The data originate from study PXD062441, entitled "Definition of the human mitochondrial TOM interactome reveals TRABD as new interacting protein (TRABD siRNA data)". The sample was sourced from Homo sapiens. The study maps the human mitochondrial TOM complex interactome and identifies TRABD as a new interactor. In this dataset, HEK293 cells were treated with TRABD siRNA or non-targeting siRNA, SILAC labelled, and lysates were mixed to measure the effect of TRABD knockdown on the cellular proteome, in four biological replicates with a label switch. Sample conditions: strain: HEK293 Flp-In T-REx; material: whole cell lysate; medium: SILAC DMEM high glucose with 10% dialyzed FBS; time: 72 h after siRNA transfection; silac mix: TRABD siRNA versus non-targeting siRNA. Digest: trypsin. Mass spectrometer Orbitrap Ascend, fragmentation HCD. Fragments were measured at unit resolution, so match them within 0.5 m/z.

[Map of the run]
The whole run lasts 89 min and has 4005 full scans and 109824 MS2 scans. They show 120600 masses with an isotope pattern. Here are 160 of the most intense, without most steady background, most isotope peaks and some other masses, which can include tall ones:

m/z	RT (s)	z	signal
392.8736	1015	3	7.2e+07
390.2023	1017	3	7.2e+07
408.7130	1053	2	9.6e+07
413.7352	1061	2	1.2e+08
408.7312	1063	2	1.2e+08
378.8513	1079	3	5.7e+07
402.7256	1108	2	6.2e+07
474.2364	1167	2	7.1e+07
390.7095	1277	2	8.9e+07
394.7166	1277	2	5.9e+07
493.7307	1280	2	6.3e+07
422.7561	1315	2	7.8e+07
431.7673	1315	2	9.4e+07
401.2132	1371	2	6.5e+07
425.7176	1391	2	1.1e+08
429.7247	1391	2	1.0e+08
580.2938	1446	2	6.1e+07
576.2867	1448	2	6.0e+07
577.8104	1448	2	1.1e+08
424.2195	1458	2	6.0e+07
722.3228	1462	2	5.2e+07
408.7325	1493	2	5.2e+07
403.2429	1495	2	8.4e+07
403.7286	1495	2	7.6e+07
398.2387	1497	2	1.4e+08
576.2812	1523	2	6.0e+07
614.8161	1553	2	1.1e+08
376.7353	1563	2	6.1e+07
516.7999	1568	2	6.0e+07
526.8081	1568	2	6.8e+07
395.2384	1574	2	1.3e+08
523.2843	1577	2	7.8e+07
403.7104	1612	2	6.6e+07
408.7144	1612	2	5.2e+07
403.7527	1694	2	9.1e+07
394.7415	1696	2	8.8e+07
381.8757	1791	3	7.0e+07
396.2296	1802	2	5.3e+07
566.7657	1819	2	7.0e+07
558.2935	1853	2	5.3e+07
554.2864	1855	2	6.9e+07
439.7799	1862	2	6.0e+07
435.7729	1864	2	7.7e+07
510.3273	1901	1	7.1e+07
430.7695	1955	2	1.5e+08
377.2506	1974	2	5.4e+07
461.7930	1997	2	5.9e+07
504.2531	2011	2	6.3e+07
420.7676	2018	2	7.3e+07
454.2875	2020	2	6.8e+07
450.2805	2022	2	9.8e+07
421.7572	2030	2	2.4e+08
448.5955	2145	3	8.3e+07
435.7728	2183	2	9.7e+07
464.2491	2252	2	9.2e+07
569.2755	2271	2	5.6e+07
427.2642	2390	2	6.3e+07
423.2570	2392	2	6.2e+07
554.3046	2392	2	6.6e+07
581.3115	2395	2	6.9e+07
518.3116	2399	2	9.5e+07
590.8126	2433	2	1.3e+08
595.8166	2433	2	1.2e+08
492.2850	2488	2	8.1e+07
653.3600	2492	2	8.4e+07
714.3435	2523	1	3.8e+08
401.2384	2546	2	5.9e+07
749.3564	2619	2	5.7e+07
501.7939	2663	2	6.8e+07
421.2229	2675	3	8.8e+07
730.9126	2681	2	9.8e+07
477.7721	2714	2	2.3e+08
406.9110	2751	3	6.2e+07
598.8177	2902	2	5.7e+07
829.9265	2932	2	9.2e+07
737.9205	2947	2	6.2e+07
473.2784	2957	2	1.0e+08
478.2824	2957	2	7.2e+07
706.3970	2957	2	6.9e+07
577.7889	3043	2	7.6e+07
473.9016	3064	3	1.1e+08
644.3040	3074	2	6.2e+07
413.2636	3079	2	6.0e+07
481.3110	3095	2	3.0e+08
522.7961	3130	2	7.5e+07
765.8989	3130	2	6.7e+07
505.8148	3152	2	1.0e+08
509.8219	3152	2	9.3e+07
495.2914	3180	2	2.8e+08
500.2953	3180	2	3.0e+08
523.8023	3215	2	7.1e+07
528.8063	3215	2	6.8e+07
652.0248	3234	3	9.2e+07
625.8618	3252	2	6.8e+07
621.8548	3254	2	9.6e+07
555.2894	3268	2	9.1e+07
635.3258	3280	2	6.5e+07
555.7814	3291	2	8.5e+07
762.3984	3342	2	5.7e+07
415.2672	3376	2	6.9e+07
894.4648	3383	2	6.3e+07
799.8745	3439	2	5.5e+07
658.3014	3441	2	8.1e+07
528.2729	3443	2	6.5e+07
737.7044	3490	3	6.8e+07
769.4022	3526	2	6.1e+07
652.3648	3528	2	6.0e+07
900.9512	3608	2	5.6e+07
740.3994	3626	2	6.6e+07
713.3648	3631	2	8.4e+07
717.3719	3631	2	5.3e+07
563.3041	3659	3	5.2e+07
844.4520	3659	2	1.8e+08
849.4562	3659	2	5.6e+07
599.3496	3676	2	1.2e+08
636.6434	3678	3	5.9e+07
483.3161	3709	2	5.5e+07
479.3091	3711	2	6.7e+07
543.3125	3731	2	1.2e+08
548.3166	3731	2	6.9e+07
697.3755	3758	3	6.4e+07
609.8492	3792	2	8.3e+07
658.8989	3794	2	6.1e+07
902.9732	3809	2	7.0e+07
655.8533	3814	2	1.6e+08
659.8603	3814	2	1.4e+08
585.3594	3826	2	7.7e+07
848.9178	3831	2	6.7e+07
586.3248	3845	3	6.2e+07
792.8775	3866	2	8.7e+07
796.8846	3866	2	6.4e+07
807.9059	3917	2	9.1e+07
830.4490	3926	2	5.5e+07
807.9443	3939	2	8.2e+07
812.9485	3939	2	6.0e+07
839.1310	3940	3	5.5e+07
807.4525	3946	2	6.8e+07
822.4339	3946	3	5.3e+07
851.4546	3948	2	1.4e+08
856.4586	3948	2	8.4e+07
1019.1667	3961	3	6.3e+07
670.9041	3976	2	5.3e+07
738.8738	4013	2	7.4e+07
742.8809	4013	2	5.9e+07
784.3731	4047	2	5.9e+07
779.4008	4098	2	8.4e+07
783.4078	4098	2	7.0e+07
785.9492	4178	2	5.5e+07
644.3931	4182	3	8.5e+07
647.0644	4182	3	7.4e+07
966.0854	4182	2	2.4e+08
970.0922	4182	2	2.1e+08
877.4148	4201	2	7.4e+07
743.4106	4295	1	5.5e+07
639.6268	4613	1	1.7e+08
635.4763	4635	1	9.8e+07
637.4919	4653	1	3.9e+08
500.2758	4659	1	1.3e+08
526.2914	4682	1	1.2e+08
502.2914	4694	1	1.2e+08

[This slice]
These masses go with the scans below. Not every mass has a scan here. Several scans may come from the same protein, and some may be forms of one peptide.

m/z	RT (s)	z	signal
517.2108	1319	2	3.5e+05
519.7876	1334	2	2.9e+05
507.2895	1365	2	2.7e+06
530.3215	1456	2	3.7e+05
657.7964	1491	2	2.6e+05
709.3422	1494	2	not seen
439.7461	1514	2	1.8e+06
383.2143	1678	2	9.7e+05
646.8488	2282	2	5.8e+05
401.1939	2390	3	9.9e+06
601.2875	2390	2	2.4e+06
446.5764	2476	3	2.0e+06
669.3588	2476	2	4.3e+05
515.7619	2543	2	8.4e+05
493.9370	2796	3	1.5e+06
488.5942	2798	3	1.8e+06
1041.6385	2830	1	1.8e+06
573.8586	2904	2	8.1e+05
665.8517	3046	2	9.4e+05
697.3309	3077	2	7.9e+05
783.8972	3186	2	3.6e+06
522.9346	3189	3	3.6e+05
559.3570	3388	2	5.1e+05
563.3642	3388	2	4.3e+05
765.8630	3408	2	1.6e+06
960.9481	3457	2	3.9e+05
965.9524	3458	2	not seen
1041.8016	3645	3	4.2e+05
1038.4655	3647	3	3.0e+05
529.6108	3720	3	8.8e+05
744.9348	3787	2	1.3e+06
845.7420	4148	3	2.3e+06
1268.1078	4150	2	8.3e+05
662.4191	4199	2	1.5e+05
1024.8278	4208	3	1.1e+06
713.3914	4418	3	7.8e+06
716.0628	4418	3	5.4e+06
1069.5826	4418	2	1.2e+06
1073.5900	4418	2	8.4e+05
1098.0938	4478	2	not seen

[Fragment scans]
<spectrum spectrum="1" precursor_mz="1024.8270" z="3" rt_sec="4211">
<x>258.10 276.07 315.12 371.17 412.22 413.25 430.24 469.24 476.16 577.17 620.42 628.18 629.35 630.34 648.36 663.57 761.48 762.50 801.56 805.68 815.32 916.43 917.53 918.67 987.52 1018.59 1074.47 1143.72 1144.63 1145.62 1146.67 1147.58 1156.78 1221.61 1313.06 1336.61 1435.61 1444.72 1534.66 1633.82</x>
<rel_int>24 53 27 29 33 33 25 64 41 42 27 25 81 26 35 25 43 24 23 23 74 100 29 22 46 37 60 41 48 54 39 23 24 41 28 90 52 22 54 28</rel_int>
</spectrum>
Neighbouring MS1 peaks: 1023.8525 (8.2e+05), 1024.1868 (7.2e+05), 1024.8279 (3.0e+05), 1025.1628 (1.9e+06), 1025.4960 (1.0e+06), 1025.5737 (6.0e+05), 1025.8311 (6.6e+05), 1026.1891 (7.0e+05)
Best hit: TAFQEALDAAGDK[Label:13C(6)15N(2)]LVVVDFSATWC[Carbamidomethyl]GPC[Carbamidomethyl]K[Label:13C(6)15N(2)]
Confidence in the match: confident, 99%
Labelled peaks: y2 (315.12) | y3 (412.22) | b4-H2O (430.24) | y4 (469.24) | b5 (577.17) | a6 (620.42) | y5 (629.35) | b6 (648.36) | b7 (761.48) | b7 M+1 (762.50) | y6 (815.32) | y7 (916.43) | y7 M+1 (917.53) | y8 (987.52) | b10 (1018.59) | y9 (1074.47) | y21++ (1156.78) | y10 (1221.61) | y24++ (1313.06) | y11 (1336.61) | y12 (1435.61) | y13 (1534.66) | y14 (1633.82)

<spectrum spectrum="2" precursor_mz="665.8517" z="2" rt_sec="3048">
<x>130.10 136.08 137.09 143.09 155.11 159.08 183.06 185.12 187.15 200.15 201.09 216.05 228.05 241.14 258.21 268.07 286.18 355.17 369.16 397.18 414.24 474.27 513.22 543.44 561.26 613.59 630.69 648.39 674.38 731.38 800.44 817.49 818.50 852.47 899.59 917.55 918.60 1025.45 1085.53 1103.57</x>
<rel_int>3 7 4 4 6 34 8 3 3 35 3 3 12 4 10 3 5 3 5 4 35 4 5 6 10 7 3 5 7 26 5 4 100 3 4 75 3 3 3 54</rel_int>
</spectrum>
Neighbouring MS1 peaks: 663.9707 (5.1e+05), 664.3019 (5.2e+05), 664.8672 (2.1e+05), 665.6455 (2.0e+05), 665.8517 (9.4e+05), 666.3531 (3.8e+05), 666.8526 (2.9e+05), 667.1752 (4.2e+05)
Best hit: NLWVSGLSSTTR[Label:13C(6)15N(4)]
Confidence in the match: confident, 99%
Labelled peaks: imm W (159.08) | y1 (185.12) | a2 (200.15) | b2 (228.05) | y2 (286.18) | y3-H2O (369.16) | b3-NH3 (397.18) | b3 (414.24) | y4 (474.27) | b4 (513.22) | y5 (561.26) | y6 (674.38) | y7 (731.38) | y8-H2O (800.44) | y8 (818.50) | y9-H2O (899.59) | y9 (917.55) | y9 M+1 (918.60) | y10-H2O (1085.53) | y10 (1103.57)

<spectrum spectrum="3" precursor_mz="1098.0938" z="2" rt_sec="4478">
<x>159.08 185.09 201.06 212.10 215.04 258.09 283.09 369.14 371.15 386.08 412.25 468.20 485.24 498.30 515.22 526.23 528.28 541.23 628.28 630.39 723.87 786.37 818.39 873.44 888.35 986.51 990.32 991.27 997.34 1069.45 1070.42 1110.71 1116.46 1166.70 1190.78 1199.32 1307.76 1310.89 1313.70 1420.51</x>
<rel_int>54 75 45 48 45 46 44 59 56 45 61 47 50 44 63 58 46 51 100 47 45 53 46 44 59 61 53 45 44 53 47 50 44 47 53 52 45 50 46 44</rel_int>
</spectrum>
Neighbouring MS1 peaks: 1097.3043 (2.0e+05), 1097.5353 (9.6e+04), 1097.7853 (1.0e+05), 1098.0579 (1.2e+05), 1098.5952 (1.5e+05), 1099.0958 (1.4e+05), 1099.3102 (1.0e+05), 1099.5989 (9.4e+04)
Best hit: [Carbamidomethyl]-SLQELFLAHILSPWGAEVK
Confidence in the match: leaning, 75%
Labelled peaks: imm W (159.08) | b2 (258.09) | b3-NH3 (369.14) | b3 (386.08) | b4 (515.22) | b5 (628.28) | y7 (786.37) | y8 (873.44) | b7 (888.35) | y9 (986.51) | y12 (1307.76)

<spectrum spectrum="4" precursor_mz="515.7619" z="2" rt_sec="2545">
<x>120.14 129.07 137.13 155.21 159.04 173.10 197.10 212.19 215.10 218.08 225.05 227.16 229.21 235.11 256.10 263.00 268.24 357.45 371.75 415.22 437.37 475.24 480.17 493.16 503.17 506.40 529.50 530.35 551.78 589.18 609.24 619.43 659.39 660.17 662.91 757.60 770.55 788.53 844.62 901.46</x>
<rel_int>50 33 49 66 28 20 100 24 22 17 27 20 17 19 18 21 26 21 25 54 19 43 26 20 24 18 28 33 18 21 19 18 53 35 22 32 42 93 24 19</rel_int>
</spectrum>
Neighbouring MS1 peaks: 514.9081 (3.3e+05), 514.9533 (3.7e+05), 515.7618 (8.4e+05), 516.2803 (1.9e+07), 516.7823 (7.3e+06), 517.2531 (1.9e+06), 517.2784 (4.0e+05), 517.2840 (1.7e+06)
Best hit: ELEEDFIK[Label:13C(6)15N(2)]
Confidence in the match: confident, 99%
Labelled peaks: imm F (120.14) | y1-H2O (137.13) | y1 (155.21) | a2 (215.10) | y2 (268.24) | y3 (415.22) | y4 (530.35) | y5 (659.39) | y6 (788.53) | y7 (901.46)

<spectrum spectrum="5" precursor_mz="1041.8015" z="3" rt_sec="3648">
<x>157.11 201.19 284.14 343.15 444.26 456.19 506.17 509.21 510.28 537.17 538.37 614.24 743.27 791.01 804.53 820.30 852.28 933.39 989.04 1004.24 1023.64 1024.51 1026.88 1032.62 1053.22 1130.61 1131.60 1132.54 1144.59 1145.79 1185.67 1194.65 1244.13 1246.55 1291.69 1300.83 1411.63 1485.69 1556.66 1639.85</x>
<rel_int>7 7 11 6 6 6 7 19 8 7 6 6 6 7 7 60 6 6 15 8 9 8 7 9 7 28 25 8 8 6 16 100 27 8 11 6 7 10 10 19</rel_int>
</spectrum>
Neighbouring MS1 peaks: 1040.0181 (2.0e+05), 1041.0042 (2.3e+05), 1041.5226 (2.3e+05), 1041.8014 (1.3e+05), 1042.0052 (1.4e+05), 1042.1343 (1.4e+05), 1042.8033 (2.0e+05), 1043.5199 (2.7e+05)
Best hit: YDGSTIVPGEQGAEYQHFIQQC[Carbamidomethyl]TDDVR[Label:13C(6)15N(4)]
Confidence in the match: fairly confident, 90%
Labelled peaks: y2 (284.14) | b5-H2O (506.17) | y16++ (989.04) | y17++ (1053.22) | b11-NH3 (1130.61) | b11-NH3 M+1 (1131.60) | y9 (1144.59) | y9 M+1 (1145.79) | y20-H2O++ (1185.67) | y20++ (1194.65) | y21++ (1244.13) | y10 (1291.69) | y22++ (1300.83) | y12 (1556.66)

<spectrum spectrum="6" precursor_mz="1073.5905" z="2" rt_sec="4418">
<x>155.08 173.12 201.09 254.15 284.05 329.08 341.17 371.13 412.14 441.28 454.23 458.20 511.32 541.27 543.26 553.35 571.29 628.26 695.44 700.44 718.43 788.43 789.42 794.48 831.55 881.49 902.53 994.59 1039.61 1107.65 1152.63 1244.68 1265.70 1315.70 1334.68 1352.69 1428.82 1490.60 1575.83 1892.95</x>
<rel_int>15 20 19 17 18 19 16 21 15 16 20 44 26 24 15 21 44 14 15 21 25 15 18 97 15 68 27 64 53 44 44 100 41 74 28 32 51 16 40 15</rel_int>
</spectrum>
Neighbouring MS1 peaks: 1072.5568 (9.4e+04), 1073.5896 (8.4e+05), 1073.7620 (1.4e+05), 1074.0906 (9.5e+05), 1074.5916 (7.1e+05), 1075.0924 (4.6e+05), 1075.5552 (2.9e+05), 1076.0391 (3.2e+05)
Best hit: SLQELFLAHILSPWGAEVK[Label:13C(6)15N(2)]
Confidence in the match: confident, 99%
Labelled peaks: y1 (155.08) | a2 (173.12) | b2 (201.09) | y2 (254.15) | b3 (329.08) | b4-NH3 (441.28) | y4 (454.23) | b4 (458.20) | y5 (511.32) | a5 (543.26) | b5-H2O (553.35) | b5 (571.29) | b6-H2O (700.44) | b6 (718.43) | y14++ (788.43) | y7 (794.48) | b7 (831.55) | y8 (881.49) | b8 (902.53) | y9 (994.59) | b9 (1039.61) | y10 (1107.65) | b10 (1152.63) | y11 (1244.68) | b11 (1265.70) | y12 (1315.70) | b12-H2O (1334.68) | b12 (1352.69) | y13 (1428.82) | y14 (1575.83) | b17 (1892.95)

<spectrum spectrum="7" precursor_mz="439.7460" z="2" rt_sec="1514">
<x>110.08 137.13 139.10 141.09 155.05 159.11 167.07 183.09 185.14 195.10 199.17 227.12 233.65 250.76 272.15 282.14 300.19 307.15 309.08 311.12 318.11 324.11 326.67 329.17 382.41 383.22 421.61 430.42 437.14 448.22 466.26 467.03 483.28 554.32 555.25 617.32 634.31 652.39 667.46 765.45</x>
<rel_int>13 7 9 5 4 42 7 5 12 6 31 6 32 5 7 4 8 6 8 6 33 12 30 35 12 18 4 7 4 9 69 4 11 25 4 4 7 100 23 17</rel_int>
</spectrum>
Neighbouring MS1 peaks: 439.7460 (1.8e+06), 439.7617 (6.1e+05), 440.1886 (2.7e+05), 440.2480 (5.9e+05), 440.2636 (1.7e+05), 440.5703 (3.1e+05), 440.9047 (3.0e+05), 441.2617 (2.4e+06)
Best hit: LLWHGSR[Label:13C(6)15N(4)]
Confidence in the match: confident, 99%
Labelled peaks: imm H (110.08) | imm W (159.11) | y1-H2O (167.07) | y1 (185.14) | a2 (199.17) | b2 (227.12) | y4++ (233.65) | y2 (272.15) | y3-H2O (311.12) | y5++ (326.67) | y3 (329.17) | y6++ (383.22) | y4-H2O (448.22) | y4 (466.26) | y5-H2O (634.31) | y5 (652.39) | y6 (765.45)

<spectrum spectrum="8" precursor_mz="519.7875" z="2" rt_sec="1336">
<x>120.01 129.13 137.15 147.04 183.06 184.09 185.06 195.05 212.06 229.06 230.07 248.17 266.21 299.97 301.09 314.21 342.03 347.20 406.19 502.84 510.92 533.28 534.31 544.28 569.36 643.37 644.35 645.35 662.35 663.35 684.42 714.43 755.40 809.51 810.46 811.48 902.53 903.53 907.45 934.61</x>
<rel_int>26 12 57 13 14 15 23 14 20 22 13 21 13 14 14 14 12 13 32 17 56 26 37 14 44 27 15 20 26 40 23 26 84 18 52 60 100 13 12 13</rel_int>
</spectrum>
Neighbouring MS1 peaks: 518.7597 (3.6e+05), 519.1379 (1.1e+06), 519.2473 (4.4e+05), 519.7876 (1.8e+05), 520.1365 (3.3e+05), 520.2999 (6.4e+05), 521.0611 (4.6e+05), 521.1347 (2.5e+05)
Best hit: K[Label:13C(6)15N(2)]FADGEVVR[Label:13C(6)15N(4)]
Confidence in the match: confident, 99%
Labelled peaks: imm F (120.01) | y1 (185.06) | b2-H2O or y2-H2O (266.21) | p-H2O++ (510.92) | y5 (569.36) | y6 (684.42) | y7 (755.40) | y8 (902.53) | y8 M+1 (903.53)

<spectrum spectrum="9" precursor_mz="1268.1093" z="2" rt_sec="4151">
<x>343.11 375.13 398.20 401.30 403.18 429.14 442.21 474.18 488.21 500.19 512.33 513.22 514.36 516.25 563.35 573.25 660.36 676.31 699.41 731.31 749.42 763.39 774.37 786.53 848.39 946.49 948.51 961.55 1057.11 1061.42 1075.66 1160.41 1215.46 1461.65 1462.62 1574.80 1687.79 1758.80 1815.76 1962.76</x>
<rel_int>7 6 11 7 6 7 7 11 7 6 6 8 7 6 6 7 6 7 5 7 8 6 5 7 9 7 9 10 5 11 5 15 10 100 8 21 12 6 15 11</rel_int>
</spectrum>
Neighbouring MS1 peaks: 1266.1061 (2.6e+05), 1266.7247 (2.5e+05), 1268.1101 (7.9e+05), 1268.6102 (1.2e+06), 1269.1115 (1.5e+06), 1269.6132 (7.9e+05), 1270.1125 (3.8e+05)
Best hit: VADGMVFGALLPC[Carbamidomethyl]EEC[Carbamidomethyl]SGQLVFK[Label:13C(6)15N(2)]
Confidence in the match: confident, 99%
Labelled peaks: b4 (343.11) | y3 (401.30) | b5 (474.18) | y4 (514.36) | b6 (573.25) | y6 (699.41) | y12++ (731.31) | a8 (749.42) | y7 (786.53) | b9 (848.39) | y8 (946.49) | b10 (961.55) | y9 (1075.66) | y12 (1461.65) | y12 M+1 (1462.62) | y13 (1574.80) | y14 (1687.79) | y15 (1758.80) | y16 (1815.76) | y17 (1962.76)

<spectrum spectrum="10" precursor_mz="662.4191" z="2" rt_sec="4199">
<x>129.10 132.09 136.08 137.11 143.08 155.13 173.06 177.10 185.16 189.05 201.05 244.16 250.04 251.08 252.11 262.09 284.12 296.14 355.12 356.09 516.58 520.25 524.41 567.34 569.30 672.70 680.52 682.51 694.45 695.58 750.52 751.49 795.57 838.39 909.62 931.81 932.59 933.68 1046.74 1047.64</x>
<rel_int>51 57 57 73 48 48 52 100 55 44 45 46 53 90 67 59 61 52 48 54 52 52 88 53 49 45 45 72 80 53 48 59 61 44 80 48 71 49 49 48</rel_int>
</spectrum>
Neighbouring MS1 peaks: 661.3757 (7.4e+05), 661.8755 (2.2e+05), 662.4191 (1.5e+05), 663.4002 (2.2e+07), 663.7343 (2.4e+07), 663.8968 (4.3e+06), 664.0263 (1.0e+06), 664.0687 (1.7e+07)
Best hit: ISTINILLSTLK[Label:13C(6)15N(2)]
Confidence in the match: confident, 99%
Labelled peaks: y1-H2O (137.11) | y1 (155.13) | a2 (173.06) | b2 (201.05) | b3-H2O (284.12) | y5 (569.30) | y6 (682.51) | y7 (795.57) | y8 (909.62)

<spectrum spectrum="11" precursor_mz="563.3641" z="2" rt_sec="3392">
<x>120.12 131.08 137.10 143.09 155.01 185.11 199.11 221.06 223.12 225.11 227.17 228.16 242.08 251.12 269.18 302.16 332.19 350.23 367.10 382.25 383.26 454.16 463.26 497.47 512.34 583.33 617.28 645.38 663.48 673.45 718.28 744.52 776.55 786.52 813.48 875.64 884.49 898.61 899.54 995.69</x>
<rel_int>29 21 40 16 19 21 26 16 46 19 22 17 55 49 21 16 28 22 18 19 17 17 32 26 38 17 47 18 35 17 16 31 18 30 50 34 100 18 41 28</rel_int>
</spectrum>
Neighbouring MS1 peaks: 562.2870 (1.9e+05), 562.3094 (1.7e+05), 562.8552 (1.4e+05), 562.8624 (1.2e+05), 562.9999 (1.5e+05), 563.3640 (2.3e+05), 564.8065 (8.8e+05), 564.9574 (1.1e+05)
Best hit: HLVLPIALNK[Label:13C(6)15N(2)]
Confidence in the match: confident, 99%
Labelled peaks: y1-H2O (137.10) | y1 (155.01) | a2 (223.12) | b2 (251.12) | y2 (269.18) | b3-H2O (332.19) | b3 (350.23) | y3 (382.25) | b4 (463.26) | y6 (663.48) | b6 (673.45) | b7 (744.52) | y7 (776.55) | y8 (875.64)

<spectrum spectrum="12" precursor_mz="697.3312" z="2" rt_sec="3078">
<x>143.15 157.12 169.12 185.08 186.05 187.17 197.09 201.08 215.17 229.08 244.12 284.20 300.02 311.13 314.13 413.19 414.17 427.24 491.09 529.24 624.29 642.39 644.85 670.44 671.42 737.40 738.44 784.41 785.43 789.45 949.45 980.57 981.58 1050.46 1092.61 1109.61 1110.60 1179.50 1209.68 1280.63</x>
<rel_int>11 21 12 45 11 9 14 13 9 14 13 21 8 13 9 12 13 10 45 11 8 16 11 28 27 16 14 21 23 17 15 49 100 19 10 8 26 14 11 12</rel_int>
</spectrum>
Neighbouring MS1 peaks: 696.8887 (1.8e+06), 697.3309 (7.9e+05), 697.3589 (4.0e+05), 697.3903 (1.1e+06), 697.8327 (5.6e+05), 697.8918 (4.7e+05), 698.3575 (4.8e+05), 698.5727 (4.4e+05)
Best hit: LTETC[Carbamidomethyl]FLDC[Carbamidomethyl]VK[Label:13C(6)15N(2)]
Confidence in the match: confident, 99%
Labelled peaks: b2-H2O (197.09) | b2 (215.17) | y3 (414.17) | b4-H2O (427.24) | y4 (529.24) | y5-H2O (624.29) | y5 (642.39) | y6 (789.45) | y7 (949.45) | b8 (980.57) | y8 (1050.46) | y9 (1179.50) | y10 (1280.63)

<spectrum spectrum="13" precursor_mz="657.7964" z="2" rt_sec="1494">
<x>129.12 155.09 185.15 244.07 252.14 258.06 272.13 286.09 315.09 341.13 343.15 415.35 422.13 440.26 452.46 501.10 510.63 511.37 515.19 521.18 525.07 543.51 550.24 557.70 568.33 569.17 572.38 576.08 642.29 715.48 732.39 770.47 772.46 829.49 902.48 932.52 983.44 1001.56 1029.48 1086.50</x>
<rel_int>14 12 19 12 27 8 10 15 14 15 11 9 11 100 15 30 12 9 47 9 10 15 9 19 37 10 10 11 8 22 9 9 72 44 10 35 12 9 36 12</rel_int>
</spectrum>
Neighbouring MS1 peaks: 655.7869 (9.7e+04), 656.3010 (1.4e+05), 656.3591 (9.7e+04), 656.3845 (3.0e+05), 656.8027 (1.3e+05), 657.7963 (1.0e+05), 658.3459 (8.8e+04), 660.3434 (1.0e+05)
Best hit: GGGGGPC[Carbamidomethyl]GFQPASR[Label:13C(6)15N(4)]
Confidence in the match: confident, 99%
Labelled peaks: b3-NH3 (155.09) | y1 (185.15) | a5 (258.06) | y2 (272.13) | b5 (286.09) | y3 (343.15) | y4 (440.26) | y9++ (515.19) | y5-H2O (550.24) | y5 (568.33) | y5 M+1 (569.17) | y11++ (572.38) | y6 (715.48) | y7 (772.46) | y8 (932.52) | y9 (1029.48) | y10 (1086.50)

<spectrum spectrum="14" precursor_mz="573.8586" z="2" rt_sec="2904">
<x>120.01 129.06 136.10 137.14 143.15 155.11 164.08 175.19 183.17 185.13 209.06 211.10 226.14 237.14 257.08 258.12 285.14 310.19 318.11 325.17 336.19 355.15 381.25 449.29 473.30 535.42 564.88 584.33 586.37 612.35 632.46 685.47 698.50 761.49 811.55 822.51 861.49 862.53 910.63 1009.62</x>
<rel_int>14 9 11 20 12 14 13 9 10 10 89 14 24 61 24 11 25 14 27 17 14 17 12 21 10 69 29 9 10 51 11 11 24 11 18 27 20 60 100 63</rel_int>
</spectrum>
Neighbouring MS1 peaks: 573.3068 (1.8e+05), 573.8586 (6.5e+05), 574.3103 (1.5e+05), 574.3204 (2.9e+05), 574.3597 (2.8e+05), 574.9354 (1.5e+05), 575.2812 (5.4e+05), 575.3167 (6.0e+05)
Best hit: HVVLYPLVAK[Label:13C(6)15N(2)]
Confidence in the match: confident, 99%
Labelled peaks: imm Y (136.10) | y1-H2O (137.14) | y1 (155.11) | a2 (209.06) | y2 (226.14) | b2 (237.14) | b3-H2O (318.11) | y3 (325.17) | b3 (336.19) | b4 (449.29) | y5 (535.42) | p-H2O++ (564.88) | a5 (584.33) | b5 (612.35) | y6 (698.50) | y7 (811.55) | b7 (822.51) | y8 (910.63) | y9 (1009.62)

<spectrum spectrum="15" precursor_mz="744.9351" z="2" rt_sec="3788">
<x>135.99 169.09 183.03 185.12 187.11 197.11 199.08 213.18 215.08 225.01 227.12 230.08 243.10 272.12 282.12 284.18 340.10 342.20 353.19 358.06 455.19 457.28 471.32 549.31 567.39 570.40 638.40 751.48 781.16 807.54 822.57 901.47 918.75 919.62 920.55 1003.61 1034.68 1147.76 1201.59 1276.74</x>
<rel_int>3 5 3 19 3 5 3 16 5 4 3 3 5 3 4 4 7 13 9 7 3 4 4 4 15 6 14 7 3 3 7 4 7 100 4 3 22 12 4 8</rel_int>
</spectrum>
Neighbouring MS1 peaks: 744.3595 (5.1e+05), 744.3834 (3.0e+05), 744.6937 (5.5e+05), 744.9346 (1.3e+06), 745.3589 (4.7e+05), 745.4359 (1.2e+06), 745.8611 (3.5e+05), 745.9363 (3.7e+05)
Best hit: VLELDPALAPVVSR[Label:13C(6)15N(4)]
Confidence in the match: confident, 99%
Labelled peaks: y1 (185.12) | b2 (213.18) | y2 (272.12) | b3 (342.20) | y3-H2O (353.19) | b4 (455.19) | y5-H2O (549.31) | y5 (567.39) | b5 (570.40) | y6 (638.40) | y7 (751.48) | y8 (822.57) | y9 (919.62) | y9 M+1 (920.55) | y10 (1034.68) | y11 (1147.76)

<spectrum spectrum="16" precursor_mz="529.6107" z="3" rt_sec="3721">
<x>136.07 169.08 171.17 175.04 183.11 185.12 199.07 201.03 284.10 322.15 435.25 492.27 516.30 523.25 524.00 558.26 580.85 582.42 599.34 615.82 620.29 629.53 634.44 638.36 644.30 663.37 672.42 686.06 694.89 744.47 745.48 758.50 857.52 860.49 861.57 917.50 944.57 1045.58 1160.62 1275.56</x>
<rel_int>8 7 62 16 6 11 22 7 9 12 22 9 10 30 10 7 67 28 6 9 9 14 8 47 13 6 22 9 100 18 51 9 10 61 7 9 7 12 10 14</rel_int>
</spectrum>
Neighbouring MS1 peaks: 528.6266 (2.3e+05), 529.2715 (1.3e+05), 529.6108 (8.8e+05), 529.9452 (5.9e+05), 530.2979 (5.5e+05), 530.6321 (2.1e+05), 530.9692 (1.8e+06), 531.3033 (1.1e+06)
Best hit: VVLDDK[Carbamidomethyl]DYFLFR
Confidence in the match: tentative, 55%
Other contenders: VVLDDKD[Carbamidomethyl]YFLFR, doubtful, 15%
Same sequence; the site is what is uncertain.
Labelled peaks, assuming the first: imm Y (136.07) | a2 (171.17) | y1 (175.04) | b2 (199.07) | y2 (322.15) | y3 (435.25) | y7++ (523.25) | y8++ (580.85) | y4 (582.42) | y9-H2O++ (629.53) | y9++ (638.36) | y10-H2O++ (686.06) | y10++ (694.89) | y11++ (744.47) | y5 (745.48) | y6 (860.49) | y6 M+1 (861.57) | y7 (1045.58) | y8 (1160.62) | y9 (1275.56)

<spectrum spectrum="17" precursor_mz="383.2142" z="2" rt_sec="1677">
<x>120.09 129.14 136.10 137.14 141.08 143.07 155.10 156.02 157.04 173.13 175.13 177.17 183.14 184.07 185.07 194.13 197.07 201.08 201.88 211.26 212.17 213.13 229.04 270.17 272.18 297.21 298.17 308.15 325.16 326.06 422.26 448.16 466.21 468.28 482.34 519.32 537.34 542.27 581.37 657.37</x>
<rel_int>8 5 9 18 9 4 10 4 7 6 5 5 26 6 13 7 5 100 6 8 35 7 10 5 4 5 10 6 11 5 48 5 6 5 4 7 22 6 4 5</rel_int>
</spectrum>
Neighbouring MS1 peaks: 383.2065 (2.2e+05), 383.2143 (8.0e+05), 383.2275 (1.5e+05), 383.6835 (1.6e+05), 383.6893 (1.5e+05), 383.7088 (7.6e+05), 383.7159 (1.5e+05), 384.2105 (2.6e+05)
Best hit: DLDPIGK[Label:13C(6)15N(2)]
Confidence in the match: confident, 99%
Labelled peaks: y1-H2O (137.14) | y1 (155.10) | y2-H2O (194.13) | a2 (201.08) | y2 (212.17) | b2 (229.04) | y3-NH3 (308.15) | y3 (325.16) | y4 (422.26) | y5-H2O (519.32) | y5 (537.34)

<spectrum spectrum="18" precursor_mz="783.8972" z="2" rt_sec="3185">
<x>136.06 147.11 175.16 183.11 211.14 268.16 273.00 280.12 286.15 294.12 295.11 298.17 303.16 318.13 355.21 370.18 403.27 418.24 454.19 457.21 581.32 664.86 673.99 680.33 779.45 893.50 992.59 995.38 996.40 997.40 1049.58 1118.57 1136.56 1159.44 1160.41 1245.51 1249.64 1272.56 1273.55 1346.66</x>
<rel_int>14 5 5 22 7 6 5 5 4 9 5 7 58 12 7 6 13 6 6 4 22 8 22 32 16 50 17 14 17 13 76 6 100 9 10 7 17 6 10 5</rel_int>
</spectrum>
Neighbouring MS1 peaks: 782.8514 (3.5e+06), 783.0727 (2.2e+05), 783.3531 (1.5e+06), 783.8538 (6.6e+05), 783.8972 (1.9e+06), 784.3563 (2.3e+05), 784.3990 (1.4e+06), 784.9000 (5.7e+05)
Best hit: YGPLSGVNVVYDQR
Confidence in the match: confident, 99%
Labelled peaks: y1 (175.16) | y2-NH3 (286.15) | y2 (303.16) | b3 (318.13) | a4 (403.27) | y3 (418.24) | y4 (581.32) | y12-H2O++ (664.86) | y12++ (673.99) | y5 (680.33) | y6 (779.45) | y7 (893.50) | y8 (992.59) | y9 (1049.58) | y10-H2O (1118.57) | y10 (1136.56) | y11 (1249.64) | y12 (1346.66)

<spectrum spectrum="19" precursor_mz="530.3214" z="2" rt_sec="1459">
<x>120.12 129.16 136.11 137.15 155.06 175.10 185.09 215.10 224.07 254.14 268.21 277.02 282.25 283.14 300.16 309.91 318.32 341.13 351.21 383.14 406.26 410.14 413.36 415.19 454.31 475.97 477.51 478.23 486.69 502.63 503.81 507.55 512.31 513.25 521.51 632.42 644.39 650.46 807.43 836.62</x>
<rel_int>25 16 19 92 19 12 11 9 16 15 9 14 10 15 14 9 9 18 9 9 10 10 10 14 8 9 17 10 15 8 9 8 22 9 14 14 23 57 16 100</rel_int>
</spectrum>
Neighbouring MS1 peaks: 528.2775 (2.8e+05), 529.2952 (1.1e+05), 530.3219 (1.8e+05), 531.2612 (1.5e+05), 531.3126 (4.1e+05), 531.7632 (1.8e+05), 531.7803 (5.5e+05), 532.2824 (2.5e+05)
Best hit: SK[Label:13C(6)15N(2)]GEPVISVK[Label:13C(6)15N(2)]
Confidence in the match: confident, 99%
Labelled peaks: y1-H2O (137.15) | y1 (155.06) | b2 (224.07) | y2 (254.14) | y3 (341.13) | b4 (410.14) | y4 (454.31) | p-H2O++ (521.51) | y6 (650.46) | y8 (836.62)

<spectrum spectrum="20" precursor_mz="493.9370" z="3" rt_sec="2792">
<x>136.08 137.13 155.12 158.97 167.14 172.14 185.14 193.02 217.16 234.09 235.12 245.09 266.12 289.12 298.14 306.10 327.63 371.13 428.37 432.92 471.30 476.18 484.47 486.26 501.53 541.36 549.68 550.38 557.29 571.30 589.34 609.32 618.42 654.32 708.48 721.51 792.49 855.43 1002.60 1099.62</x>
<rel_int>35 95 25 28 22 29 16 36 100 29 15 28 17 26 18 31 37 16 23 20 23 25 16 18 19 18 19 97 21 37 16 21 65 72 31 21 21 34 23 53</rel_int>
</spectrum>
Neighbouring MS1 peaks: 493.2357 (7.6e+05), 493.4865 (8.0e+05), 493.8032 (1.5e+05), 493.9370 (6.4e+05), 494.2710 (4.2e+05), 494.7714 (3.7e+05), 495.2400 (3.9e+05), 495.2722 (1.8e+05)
Best hit: MIK[Label:13C(6)15N(2)]PFFHSLSEK[Label:13C(6)15N(2)]
Confidence in the match: confident, 99%
Labelled peaks: y1-H2O (137.13) | y1 (155.12) | a2 (217.16) | b2 (245.09) | y2-H2O (266.12) | y3 (371.13) | y7++ (428.37) | y9-H2O++ (541.36) | y9++ (550.38) | y5 (571.30) | y10-H2O++ (609.32) | y10++ (618.42) | b11-H2O++ (654.32) | y6 (708.48) | y7 (855.43) | y8 (1002.60) | y9 (1099.62)

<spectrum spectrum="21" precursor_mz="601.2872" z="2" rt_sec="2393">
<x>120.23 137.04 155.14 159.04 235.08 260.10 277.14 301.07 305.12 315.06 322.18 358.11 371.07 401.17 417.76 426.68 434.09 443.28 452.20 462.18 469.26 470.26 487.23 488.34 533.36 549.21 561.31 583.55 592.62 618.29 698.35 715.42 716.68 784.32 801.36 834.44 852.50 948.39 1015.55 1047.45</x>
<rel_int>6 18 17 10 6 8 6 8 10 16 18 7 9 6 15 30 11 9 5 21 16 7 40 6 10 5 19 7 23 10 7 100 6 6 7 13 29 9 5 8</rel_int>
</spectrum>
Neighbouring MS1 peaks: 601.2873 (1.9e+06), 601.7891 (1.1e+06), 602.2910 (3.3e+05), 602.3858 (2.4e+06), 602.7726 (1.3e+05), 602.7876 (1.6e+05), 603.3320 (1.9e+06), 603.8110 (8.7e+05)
Best hit: WYHPGC[Carbamidomethyl]FVK[Label:13C(6)15N(2)]
Confidence in the match: confident, 99%
Labelled peaks: imm F (120.23) | y1-H2O (137.04) | y1 (155.14) | a2 (322.18) | y6++ (358.11) | y7++ (426.68) | b3-H2O (469.26) | b3-H2O M+1 (470.26) | b3 (487.23) | b3 M+1 (488.34) | y4 (561.31) | p-H2O++ (592.62) | y5 (618.29) | y6-NH3 (698.35) | y6 (715.42) | b6-NH3 (784.32) | b6 (801.36) | y7-H2O (834.44) | y7 (852.50) | b7 (948.39) | y8 (1015.55) | b8 (1047.45)

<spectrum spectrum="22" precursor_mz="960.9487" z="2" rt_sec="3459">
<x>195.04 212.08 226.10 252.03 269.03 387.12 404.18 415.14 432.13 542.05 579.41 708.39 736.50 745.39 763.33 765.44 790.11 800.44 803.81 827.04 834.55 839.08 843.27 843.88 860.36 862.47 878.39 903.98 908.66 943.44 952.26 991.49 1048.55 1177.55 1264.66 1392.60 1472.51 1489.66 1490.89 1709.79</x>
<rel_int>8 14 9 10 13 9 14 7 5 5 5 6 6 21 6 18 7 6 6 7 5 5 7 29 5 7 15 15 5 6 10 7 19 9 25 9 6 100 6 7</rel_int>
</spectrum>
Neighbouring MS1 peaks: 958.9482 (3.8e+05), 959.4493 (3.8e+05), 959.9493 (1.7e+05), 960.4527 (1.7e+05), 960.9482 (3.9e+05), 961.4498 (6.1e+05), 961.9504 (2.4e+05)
Best hit: NPGYPQSEGLLGEC[Carbamidomethyl]MIR
Confidence in the match: confident, 99%
Labelled peaks: b2-NH3 (195.04) | b2 (212.08) | b3-NH3 (252.03) | b3 (269.03) | a4 (404.18) | b4-NH3 (415.14) | b4 (432.13) | y4 (579.41) | y5 (708.39) | y13-H2O++ (736.50) | y13++ (745.39) | y6 (765.44) | y14++ (827.04) | y7-H2O (860.36) | y7 (878.39) | y16++ (903.98) | p-H2O++ (952.26) | y8 (991.49) | y9 (1048.55) | y10 (1177.55) | y11 (1264.66) | y12 (1392.60) | y13 (1489.66) | y15 (1709.79)

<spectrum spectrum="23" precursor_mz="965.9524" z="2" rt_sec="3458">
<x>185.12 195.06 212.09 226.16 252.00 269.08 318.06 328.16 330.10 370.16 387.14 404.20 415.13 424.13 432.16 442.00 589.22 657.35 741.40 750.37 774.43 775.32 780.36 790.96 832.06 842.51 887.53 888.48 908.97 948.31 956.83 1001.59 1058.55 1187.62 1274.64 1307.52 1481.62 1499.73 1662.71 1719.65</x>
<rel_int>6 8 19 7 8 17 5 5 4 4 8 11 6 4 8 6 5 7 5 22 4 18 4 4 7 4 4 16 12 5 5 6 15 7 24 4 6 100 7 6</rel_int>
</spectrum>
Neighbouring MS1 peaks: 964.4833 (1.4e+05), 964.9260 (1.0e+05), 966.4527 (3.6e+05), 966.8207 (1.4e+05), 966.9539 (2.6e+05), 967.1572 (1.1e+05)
Relative to scan 22, the neutral mass is about 10.01 Da heavier. The peaks in common include scan 22's b2, b3 and b4. Moved by the same mass: scan 22's y4 to 589.22, y6 to 775.32, y7 to 888.48, y8 to 1001.59, y9 to 1058.55.
Best hit: NPGYPQSEGLLGEC[Carbamidomethyl]MIR[Label:13C(6)15N(4)]
Confidence in the match: confident, 99%
Labelled peaks: y1 (185.12) | b2-NH3 (195.06) | b2 (212.09) | b3-NH3 (252.00) | b3 (269.08) | a4 (404.20) | b4-NH3 (415.13) | b4 (432.16) | y4 (589.22) | b6 (657.35) | y13-H2O++ (741.40) | y13++ (750.37) | y6 (775.32) | y14++ (832.06) | y7 (888.48) | y16++ (908.97) | y8 (1001.59) | y9 (1058.55) | y10 (1187.62) | y11 (1274.64) | y13-H2O (1481.62) | y13 (1499.73) | y14 (1662.71)

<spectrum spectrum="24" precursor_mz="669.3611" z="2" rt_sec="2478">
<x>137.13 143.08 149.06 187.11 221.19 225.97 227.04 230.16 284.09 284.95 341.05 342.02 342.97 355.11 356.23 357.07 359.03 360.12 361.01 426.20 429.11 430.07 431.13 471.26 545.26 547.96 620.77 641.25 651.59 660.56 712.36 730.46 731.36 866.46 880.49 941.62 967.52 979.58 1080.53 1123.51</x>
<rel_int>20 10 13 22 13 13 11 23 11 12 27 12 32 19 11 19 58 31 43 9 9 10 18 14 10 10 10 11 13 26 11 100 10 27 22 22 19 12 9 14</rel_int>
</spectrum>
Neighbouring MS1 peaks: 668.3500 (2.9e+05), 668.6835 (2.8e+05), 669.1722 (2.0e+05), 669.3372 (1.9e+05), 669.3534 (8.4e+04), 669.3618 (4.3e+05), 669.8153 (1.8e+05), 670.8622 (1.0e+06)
Best hit: ENDIK[Label:13C(6)15N(2)]PLTSFR[Label:13C(6)15N(4)]
Confidence in the match: fairly confident, 90%
Labelled peaks: b2-H2O (225.97) | b3-H2O (341.05) | b3 (359.03) | y9++ (547.96) | p-H2O++ (660.56) | y6-H2O (712.36) | y6 (730.46) | y6 M+1 (731.36) | y7 (866.46) | y8 (979.58)

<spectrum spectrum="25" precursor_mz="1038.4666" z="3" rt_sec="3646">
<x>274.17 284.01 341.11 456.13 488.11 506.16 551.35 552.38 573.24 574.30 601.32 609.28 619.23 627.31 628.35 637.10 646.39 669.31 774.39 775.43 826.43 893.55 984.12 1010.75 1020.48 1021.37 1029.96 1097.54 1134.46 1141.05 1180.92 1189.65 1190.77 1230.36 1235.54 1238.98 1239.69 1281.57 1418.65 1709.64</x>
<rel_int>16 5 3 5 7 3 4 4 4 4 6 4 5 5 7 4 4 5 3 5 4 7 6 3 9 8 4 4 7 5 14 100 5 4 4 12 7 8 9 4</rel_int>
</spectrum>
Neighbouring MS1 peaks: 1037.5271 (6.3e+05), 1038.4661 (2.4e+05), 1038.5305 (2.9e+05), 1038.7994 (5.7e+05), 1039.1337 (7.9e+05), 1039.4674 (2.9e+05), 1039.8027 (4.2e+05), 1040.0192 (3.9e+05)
Relative to scan 5, this peptide measures about 10.00 Da lighter. Shifted by that mass, divided by the ion's charge: scan 5's y2 to 274.17, y9 to 1134.46, y10 to 1281.57, y20++ to 1189.65, y21++ to 1238.98.
Best hit: YDGSTIVPGEQGAEYQHFIQQC[Carbamidomethyl]TDDVR
Confidence in the match: fairly confident, 90%
Labelled peaks: y2 (274.17) | b5-H2O (506.16) | a6 (609.28) | b6-H2O (619.23) | b15-H2O++ (775.43) | y21+++ (826.43) | y9 (1134.46) | y19++ (1141.05) | y20-NH3++ or y20-H2O++ (1180.92) | y20++ (1189.65) | y21++ (1238.98) | y10 (1281.57) | y11 (1418.65) | y13 (1709.64)

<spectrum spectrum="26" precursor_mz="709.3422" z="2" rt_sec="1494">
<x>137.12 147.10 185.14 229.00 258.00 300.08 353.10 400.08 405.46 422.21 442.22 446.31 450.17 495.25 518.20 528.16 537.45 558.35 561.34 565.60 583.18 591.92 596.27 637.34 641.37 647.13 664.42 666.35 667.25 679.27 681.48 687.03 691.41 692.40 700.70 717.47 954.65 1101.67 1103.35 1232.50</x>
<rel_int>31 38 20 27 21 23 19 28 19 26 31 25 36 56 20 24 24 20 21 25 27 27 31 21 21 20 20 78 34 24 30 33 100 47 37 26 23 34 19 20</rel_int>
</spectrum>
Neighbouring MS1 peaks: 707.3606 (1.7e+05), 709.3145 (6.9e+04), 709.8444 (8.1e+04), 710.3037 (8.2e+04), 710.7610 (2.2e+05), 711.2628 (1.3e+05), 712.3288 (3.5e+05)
Best hit: [Carbamidomethyl]-KGDEVDGVDEVAK
Confidence in the match: doubtful, 30%
Other contenders: K[Carbamidomethyl]GDEVDGVDEVAK, doubtful, 20%; KGDE[Carbamidomethyl]VDGVDEVAK, doubtful, 5%; KGD[Carbamidomethyl]EVDGVDEVAK, doubtful, 5%
Same sequence; the site is what is uncertain.
Labelled peaks, assuming the first: y1 (147.10) | y4 (446.31) | a5 (558.35) | y5 (561.34) | p-H2O++ (700.70) | y7 (717.47) | b9-H2O (954.65) | b10 (1101.67) | y12 (1232.50)

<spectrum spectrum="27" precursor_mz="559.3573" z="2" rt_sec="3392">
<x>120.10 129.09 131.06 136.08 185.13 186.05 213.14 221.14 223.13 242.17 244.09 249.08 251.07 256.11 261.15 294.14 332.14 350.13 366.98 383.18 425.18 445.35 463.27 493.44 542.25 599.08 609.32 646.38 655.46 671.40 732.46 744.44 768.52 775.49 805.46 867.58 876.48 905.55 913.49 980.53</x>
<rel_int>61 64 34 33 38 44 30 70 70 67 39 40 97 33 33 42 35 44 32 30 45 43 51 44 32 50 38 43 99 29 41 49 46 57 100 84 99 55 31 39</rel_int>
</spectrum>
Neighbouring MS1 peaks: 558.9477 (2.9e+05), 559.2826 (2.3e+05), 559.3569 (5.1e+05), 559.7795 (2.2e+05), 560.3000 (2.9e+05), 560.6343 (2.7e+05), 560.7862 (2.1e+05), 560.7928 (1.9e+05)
Against scan 11, this peptide measures about 8.01 Da lighter. Recurring here: scan 11's b2, b3, b4 and b7. Shifted by that mass: that scan's y2 to 261.15, y6 to 655.46, y7 to 768.52, y8 to 867.58.
Best hit: HLVLPIALNK
Confidence in the match: confident, 99%
Labelled peaks: y1-H2O (129.09) | a2 (223.13) | b2 (251.07) | y2 (261.15) | b3 (350.13) | y4 (445.35) | b4 (463.27) | y6 (655.46) | b7 (744.44) | y7 (768.52) | y8 (867.58) | y9 (980.53)

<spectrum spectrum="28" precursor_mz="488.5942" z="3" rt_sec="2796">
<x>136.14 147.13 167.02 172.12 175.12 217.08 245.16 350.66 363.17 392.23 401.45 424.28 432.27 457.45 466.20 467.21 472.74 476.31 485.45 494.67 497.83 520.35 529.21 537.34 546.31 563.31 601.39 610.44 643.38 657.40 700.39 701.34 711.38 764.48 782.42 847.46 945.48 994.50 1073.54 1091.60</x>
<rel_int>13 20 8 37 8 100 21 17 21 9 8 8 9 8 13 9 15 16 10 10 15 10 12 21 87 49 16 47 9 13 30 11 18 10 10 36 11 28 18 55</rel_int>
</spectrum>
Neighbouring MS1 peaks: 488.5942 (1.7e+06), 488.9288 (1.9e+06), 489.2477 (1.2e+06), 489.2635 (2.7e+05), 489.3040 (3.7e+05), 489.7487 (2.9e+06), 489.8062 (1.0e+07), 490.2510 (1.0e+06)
Best hit: MIKPFFHSLSEK
Confidence in the match: confident, 99%
Labelled peaks: y1 (147.13) | a2 (217.08) | b2 (245.16) | y6++ (350.66) | y3 (363.17) | y7++ (424.28) | y4 (476.31) | b8++ (494.67) | y8++ (497.83) | y9-H2O++ (537.34) | y9++ (546.31) | y5 (563.31) | y10-H2O++ (601.39) | y10++ (610.44) | y6 (700.39) | y6 M+1 (701.34) | b6 (764.48) | y7 (847.46) | y8 (994.50) | y9 (1091.60)

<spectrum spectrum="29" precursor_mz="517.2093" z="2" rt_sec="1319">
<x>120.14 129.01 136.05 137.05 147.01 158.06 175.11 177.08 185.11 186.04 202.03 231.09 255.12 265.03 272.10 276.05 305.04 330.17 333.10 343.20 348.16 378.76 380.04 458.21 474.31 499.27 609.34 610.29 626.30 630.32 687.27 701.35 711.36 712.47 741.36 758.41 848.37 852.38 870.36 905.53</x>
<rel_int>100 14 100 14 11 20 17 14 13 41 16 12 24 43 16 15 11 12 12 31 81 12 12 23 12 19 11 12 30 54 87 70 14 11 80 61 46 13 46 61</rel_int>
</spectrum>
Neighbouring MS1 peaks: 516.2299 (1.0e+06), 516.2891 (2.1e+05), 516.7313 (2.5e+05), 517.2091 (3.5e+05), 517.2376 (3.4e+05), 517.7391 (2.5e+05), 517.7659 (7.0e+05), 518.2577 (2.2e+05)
Best hit: YEDYDYR[Label:13C(6)15N(4)]
Confidence in the match: confident, 99%
Labelled peaks: y1 (185.11) | a2 (265.03) | y2-H2O (330.17) | y2 (348.16) | a3 (380.04) | y4-NH3 (609.34) | y4 (626.30) | y5 (741.36) | y6-H2O (852.38) | y6 (870.36)

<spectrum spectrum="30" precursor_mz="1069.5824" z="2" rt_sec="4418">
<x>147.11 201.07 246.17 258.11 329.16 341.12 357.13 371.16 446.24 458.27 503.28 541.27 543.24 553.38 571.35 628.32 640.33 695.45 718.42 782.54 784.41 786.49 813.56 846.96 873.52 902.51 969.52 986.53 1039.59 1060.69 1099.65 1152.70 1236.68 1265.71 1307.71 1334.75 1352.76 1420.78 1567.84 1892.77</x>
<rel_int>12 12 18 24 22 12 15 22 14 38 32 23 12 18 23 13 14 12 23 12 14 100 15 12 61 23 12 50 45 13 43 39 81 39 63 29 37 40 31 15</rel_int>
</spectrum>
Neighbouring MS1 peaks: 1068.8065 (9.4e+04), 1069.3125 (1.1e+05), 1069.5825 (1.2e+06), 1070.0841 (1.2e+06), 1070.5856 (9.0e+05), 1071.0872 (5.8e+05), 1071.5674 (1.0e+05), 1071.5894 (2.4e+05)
Against scan 6, the neutral mass is about 8.02 Da lighter. Recurring here: that scan's b4, b5, b6, b8, b9, b10, b11 and b12. Moved by the same mass: scan 6's y1 to 147.11, y2 to 246.17, y4 to 446.24, y5 to 503.28, y7 to 786.49.
Best hit: SLQELFLAHILSPWGAEVK
Confidence in the match: confident, 99%
Labelled peaks: y1 (147.11) | b2 (201.07) | y2 (246.17) | b3 (329.16) | y3-H2O (357.13) | y4 (446.24) | b4 (458.27) | y5 (503.28) | y10-H2O++ (541.27) | a5 (543.24) | b5-H2O (553.38) | b5 (571.35) | b6 (718.42) | y14++ (784.41) | y7 (786.49) | b7-H2O (813.56) | b15++ (846.96) | y8 (873.52) | b8 (902.51) | y9-NH3 or y17++ (969.52) | y9 (986.53) | b9 (1039.59) | p-H2O++ (1060.69) | y10 (1099.65) | b10 (1152.70) | y11 (1236.68) | b11 (1265.71) | y12 (1307.71) | b12-H2O (1334.75) | b12 (1352.76) | y13 (1420.78) | y14 (1567.84)

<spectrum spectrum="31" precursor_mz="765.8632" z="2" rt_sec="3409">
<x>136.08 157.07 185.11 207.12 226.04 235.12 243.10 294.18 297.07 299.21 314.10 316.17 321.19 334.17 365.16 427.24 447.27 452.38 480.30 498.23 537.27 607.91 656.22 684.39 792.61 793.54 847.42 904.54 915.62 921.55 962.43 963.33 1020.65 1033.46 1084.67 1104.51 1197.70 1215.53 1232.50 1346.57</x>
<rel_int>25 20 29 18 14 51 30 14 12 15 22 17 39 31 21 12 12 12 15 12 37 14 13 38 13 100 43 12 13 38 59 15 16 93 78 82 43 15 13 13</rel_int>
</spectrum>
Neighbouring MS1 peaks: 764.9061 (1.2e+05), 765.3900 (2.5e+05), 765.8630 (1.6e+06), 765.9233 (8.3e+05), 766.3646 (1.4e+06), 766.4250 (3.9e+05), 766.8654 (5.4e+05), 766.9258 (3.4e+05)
Best hit: LANQAADYFGDAFK
Confidence in the match: confident, 99%
Labelled peaks: imm Y (136.08) | a2 (157.07) | b2 (185.11) | y2 (294.18) | b3 (299.21) | y3 (365.16) | b4 (427.24) | b5-H2O or y4 (480.30) | b5 (498.23) | y5 (537.27) | y11-H2O++ (607.91) | y6 or b7 (684.39) | y7 (847.42) | y8 (962.43) | y8 M+1 (963.33) | y9 (1033.46) | y10 (1104.51) | y11-NH3 (1215.53) | y11 (1232.50) | y12 (1346.57)

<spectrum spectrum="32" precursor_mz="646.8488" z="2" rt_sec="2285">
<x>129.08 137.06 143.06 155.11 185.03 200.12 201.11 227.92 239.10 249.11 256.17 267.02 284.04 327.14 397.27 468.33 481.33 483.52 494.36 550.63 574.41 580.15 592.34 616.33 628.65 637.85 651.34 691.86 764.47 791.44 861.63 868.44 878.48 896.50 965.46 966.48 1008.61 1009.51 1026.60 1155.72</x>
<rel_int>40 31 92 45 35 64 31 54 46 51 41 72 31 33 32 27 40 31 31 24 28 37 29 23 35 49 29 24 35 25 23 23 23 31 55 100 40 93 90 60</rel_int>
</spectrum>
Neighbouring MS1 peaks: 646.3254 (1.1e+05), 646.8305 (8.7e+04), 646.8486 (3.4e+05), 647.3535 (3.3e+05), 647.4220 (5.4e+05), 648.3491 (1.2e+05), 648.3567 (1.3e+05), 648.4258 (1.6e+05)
Best hit: HETLTSLNLEK[Label:13C(6)15N(2)]
Confidence in the match: confident, 99%
Labelled peaks: y1-H2O (137.06) | y1 (155.11) | a2 (239.10) | b2-H2O (249.11) | b2 (267.02) | y2 (284.04) | y3 (397.27) | b4 (481.33) | p-H2O++ (637.85) | b6-H2O (651.34) | a8 (868.44) | b8-H2O (878.48) | b8 (896.50) | b9 (1009.51) | y9 (1026.60) | y10 (1155.72)

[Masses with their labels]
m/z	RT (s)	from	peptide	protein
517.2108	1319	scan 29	YEDYDYR[Label:13C(6)15N(4)]	TRA2A
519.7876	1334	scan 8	K[Label:13C(6)15N(2)]FADGEVVR[Label:13C(6)15N(4)]	LBR
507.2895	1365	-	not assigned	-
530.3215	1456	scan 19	SK[Label:13C(6)15N(2)]GEPVISVK[Label:13C(6)15N(2)]	SAFB2
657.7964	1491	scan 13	GGGGGPC[Carbamidomethyl]GFQPASR[Label:13C(6)15N(4)]	PURB
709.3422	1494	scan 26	[Carbamidomethyl]-KGDEVDGVDEVAK (only a guess)	PARP1, if the peptide is right
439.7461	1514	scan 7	LLWHGSR[Label:13C(6)15N(4)]	PARP1 (or a close relative)
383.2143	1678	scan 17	DLDPIGK[Label:13C(6)15N(2)]	PDCD6IP
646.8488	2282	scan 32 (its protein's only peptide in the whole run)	HETLTSLNLEK[Label:13C(6)15N(2)]	FAM162A (rests on one peptide)
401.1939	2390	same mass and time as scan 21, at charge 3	WYHPGC[Carbamidomethyl]FVK[Label:13C(6)15N(2)]	PARP1
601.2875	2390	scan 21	WYHPGC[Carbamidomethyl]FVK[Label:13C(6)15N(2)]	PARP1
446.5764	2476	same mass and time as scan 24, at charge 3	ENDIK[Label:13C(6)15N(2)]PLTSFR[Label:13C(6)15N(4)]	LBR
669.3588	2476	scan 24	ENDIK[Label:13C(6)15N(2)]PLTSFR[Label:13C(6)15N(4)]	LBR
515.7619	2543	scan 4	ELEEDFIK[Label:13C(6)15N(2)]	COTL1
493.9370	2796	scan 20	MIK[Label:13C(6)15N(2)]PFFHSLSEK[Label:13C(6)15N(2)]	TXN
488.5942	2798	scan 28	MIKPFFHSLSEK	TXN
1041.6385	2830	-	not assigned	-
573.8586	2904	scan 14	HVVLYPLVAK[Label:13C(6)15N(2)]	AIP
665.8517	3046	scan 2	NLWVSGLSSTTR[Label:13C(6)15N(4)]	SAFB2
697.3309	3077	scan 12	LTETC[Carbamidomethyl]FLDC[Carbamidomethyl]VK[Label:13C(6)15N(2)]	TIMM9
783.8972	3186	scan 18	YGPLSGVNVVYDQR	TRA2A
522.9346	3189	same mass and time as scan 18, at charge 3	YGPLSGVNVVYDQR	TRA2A
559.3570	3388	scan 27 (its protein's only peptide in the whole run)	HLVLPIALNK	INTS14 (rests on one peptide)
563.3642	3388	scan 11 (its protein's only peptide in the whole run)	HLVLPIALNK[Label:13C(6)15N(2)]	INTS14 (rests on one peptide)
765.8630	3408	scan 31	LANQAADYFGDAFK	PDCD6IP
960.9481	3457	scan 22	NPGYPQSEGLLGEC[Carbamidomethyl]MIR	SH3GL1
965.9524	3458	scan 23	NPGYPQSEGLLGEC[Carbamidomethyl]MIR[Label:13C(6)15N(4)]	SH3GL1
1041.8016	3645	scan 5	YDGSTIVPGEQGAEYQHFIQQC[Carbamidomethyl]TDDVR[Label:13C(6)15N(4)]	COTL1
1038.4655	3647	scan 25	YDGSTIVPGEQGAEYQHFIQQC[Carbamidomethyl]TDDVR	COTL1
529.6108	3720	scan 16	VVLDDK[Carbamidomethyl]DYFLFR (uncertain)	HSPE1, if the peptide is right
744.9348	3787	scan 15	VLELDPALAPVVSR[Label:13C(6)15N(4)]	AIP
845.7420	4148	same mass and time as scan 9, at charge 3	VADGMVFGALLPC[Carbamidomethyl]EEC[Carbamidomethyl]SGQLVFK[Label:13C(6)15N(2)]	PARP1
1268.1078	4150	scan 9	VADGMVFGALLPC[Carbamidomethyl]EEC[Carbamidomethyl]SGQLVFK[Label:13C(6)15N(2)]	PARP1
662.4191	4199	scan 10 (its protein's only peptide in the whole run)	ISTINILLSTLK[Label:13C(6)15N(2)]	URB1 (rests on one peptide)
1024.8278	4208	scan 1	TAFQEALDAAGDK[Label:13C(6)15N(2)]LVVVDFSATWC[Carbamidomethyl]GPC[Carbamidomethyl]K[Label:13C(6)15N(2)]	TXN
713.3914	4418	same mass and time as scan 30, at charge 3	SLQELFLAHILSPWGAEVK	PARP1
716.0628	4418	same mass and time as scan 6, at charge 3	SLQELFLAHILSPWGAEVK[Label:13C(6)15N(2)]	PARP1
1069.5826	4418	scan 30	SLQELFLAHILSPWGAEVK	PARP1
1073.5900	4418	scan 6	SLQELFLAHILSPWGAEVK[Label:13C(6)15N(2)]	PARP1
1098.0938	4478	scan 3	[Carbamidomethyl]-SLQELFLAHILSPWGAEVK (uncertain)	PARP1, if the peptide is right

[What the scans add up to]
- Scans 1, 20 and 28: 2 peptides of Thioredoxin (TXN, P10599). These scans cover residues 9-48 of its 105 residues.
- Scans 2 and 19: 2 peptides of Scaffold attachment factor B2 (SAFB2, Q14151). These scans cover residues 408-419 and 577-586 of its 953 residues.
- Scans 4, 5 and 25: 2 peptides of Coactosin-like protein (COTL1, Q14019). These scans cover residues 31-57 and 119-126 of its 142 residues.
- Scans 6, 7, 9, 21 and 30: 4 peptides of Poly [ADP-ribose] polymerase 1 (PARP1, P09874). These scans cover residues 157-165, 283-305, 468-486 and 859-865 of its 1014 residues. 1 of the peptides could also come from a close relative. Scans 3 and 26 may belong here too.
- Scans 8 and 24: 2 peptides of Delta(14)-sterol reductase LBR (LBR, Q14739). These scans cover residues 5-13 and 51-61 of its 615 residues.
- Scans 14 and 15: 2 peptides of AH receptor-interacting protein (AIP, O00170). These scans cover residues 94-103 and 291-304 of its 330 residues.
- Scans 17 and 31: 2 peptides of Programmed cell death 6-interacting protein (PDCD6IP, Q8WUM4). These scans cover residues 216-229 and 328-334 of its 868 residues.
- Scans 18 and 29: 2 peptides of Transformer-2 protein homolog alpha (TRA2A, Q13595). These scans cover residues 142-155 and 249-255 of its 282 residues.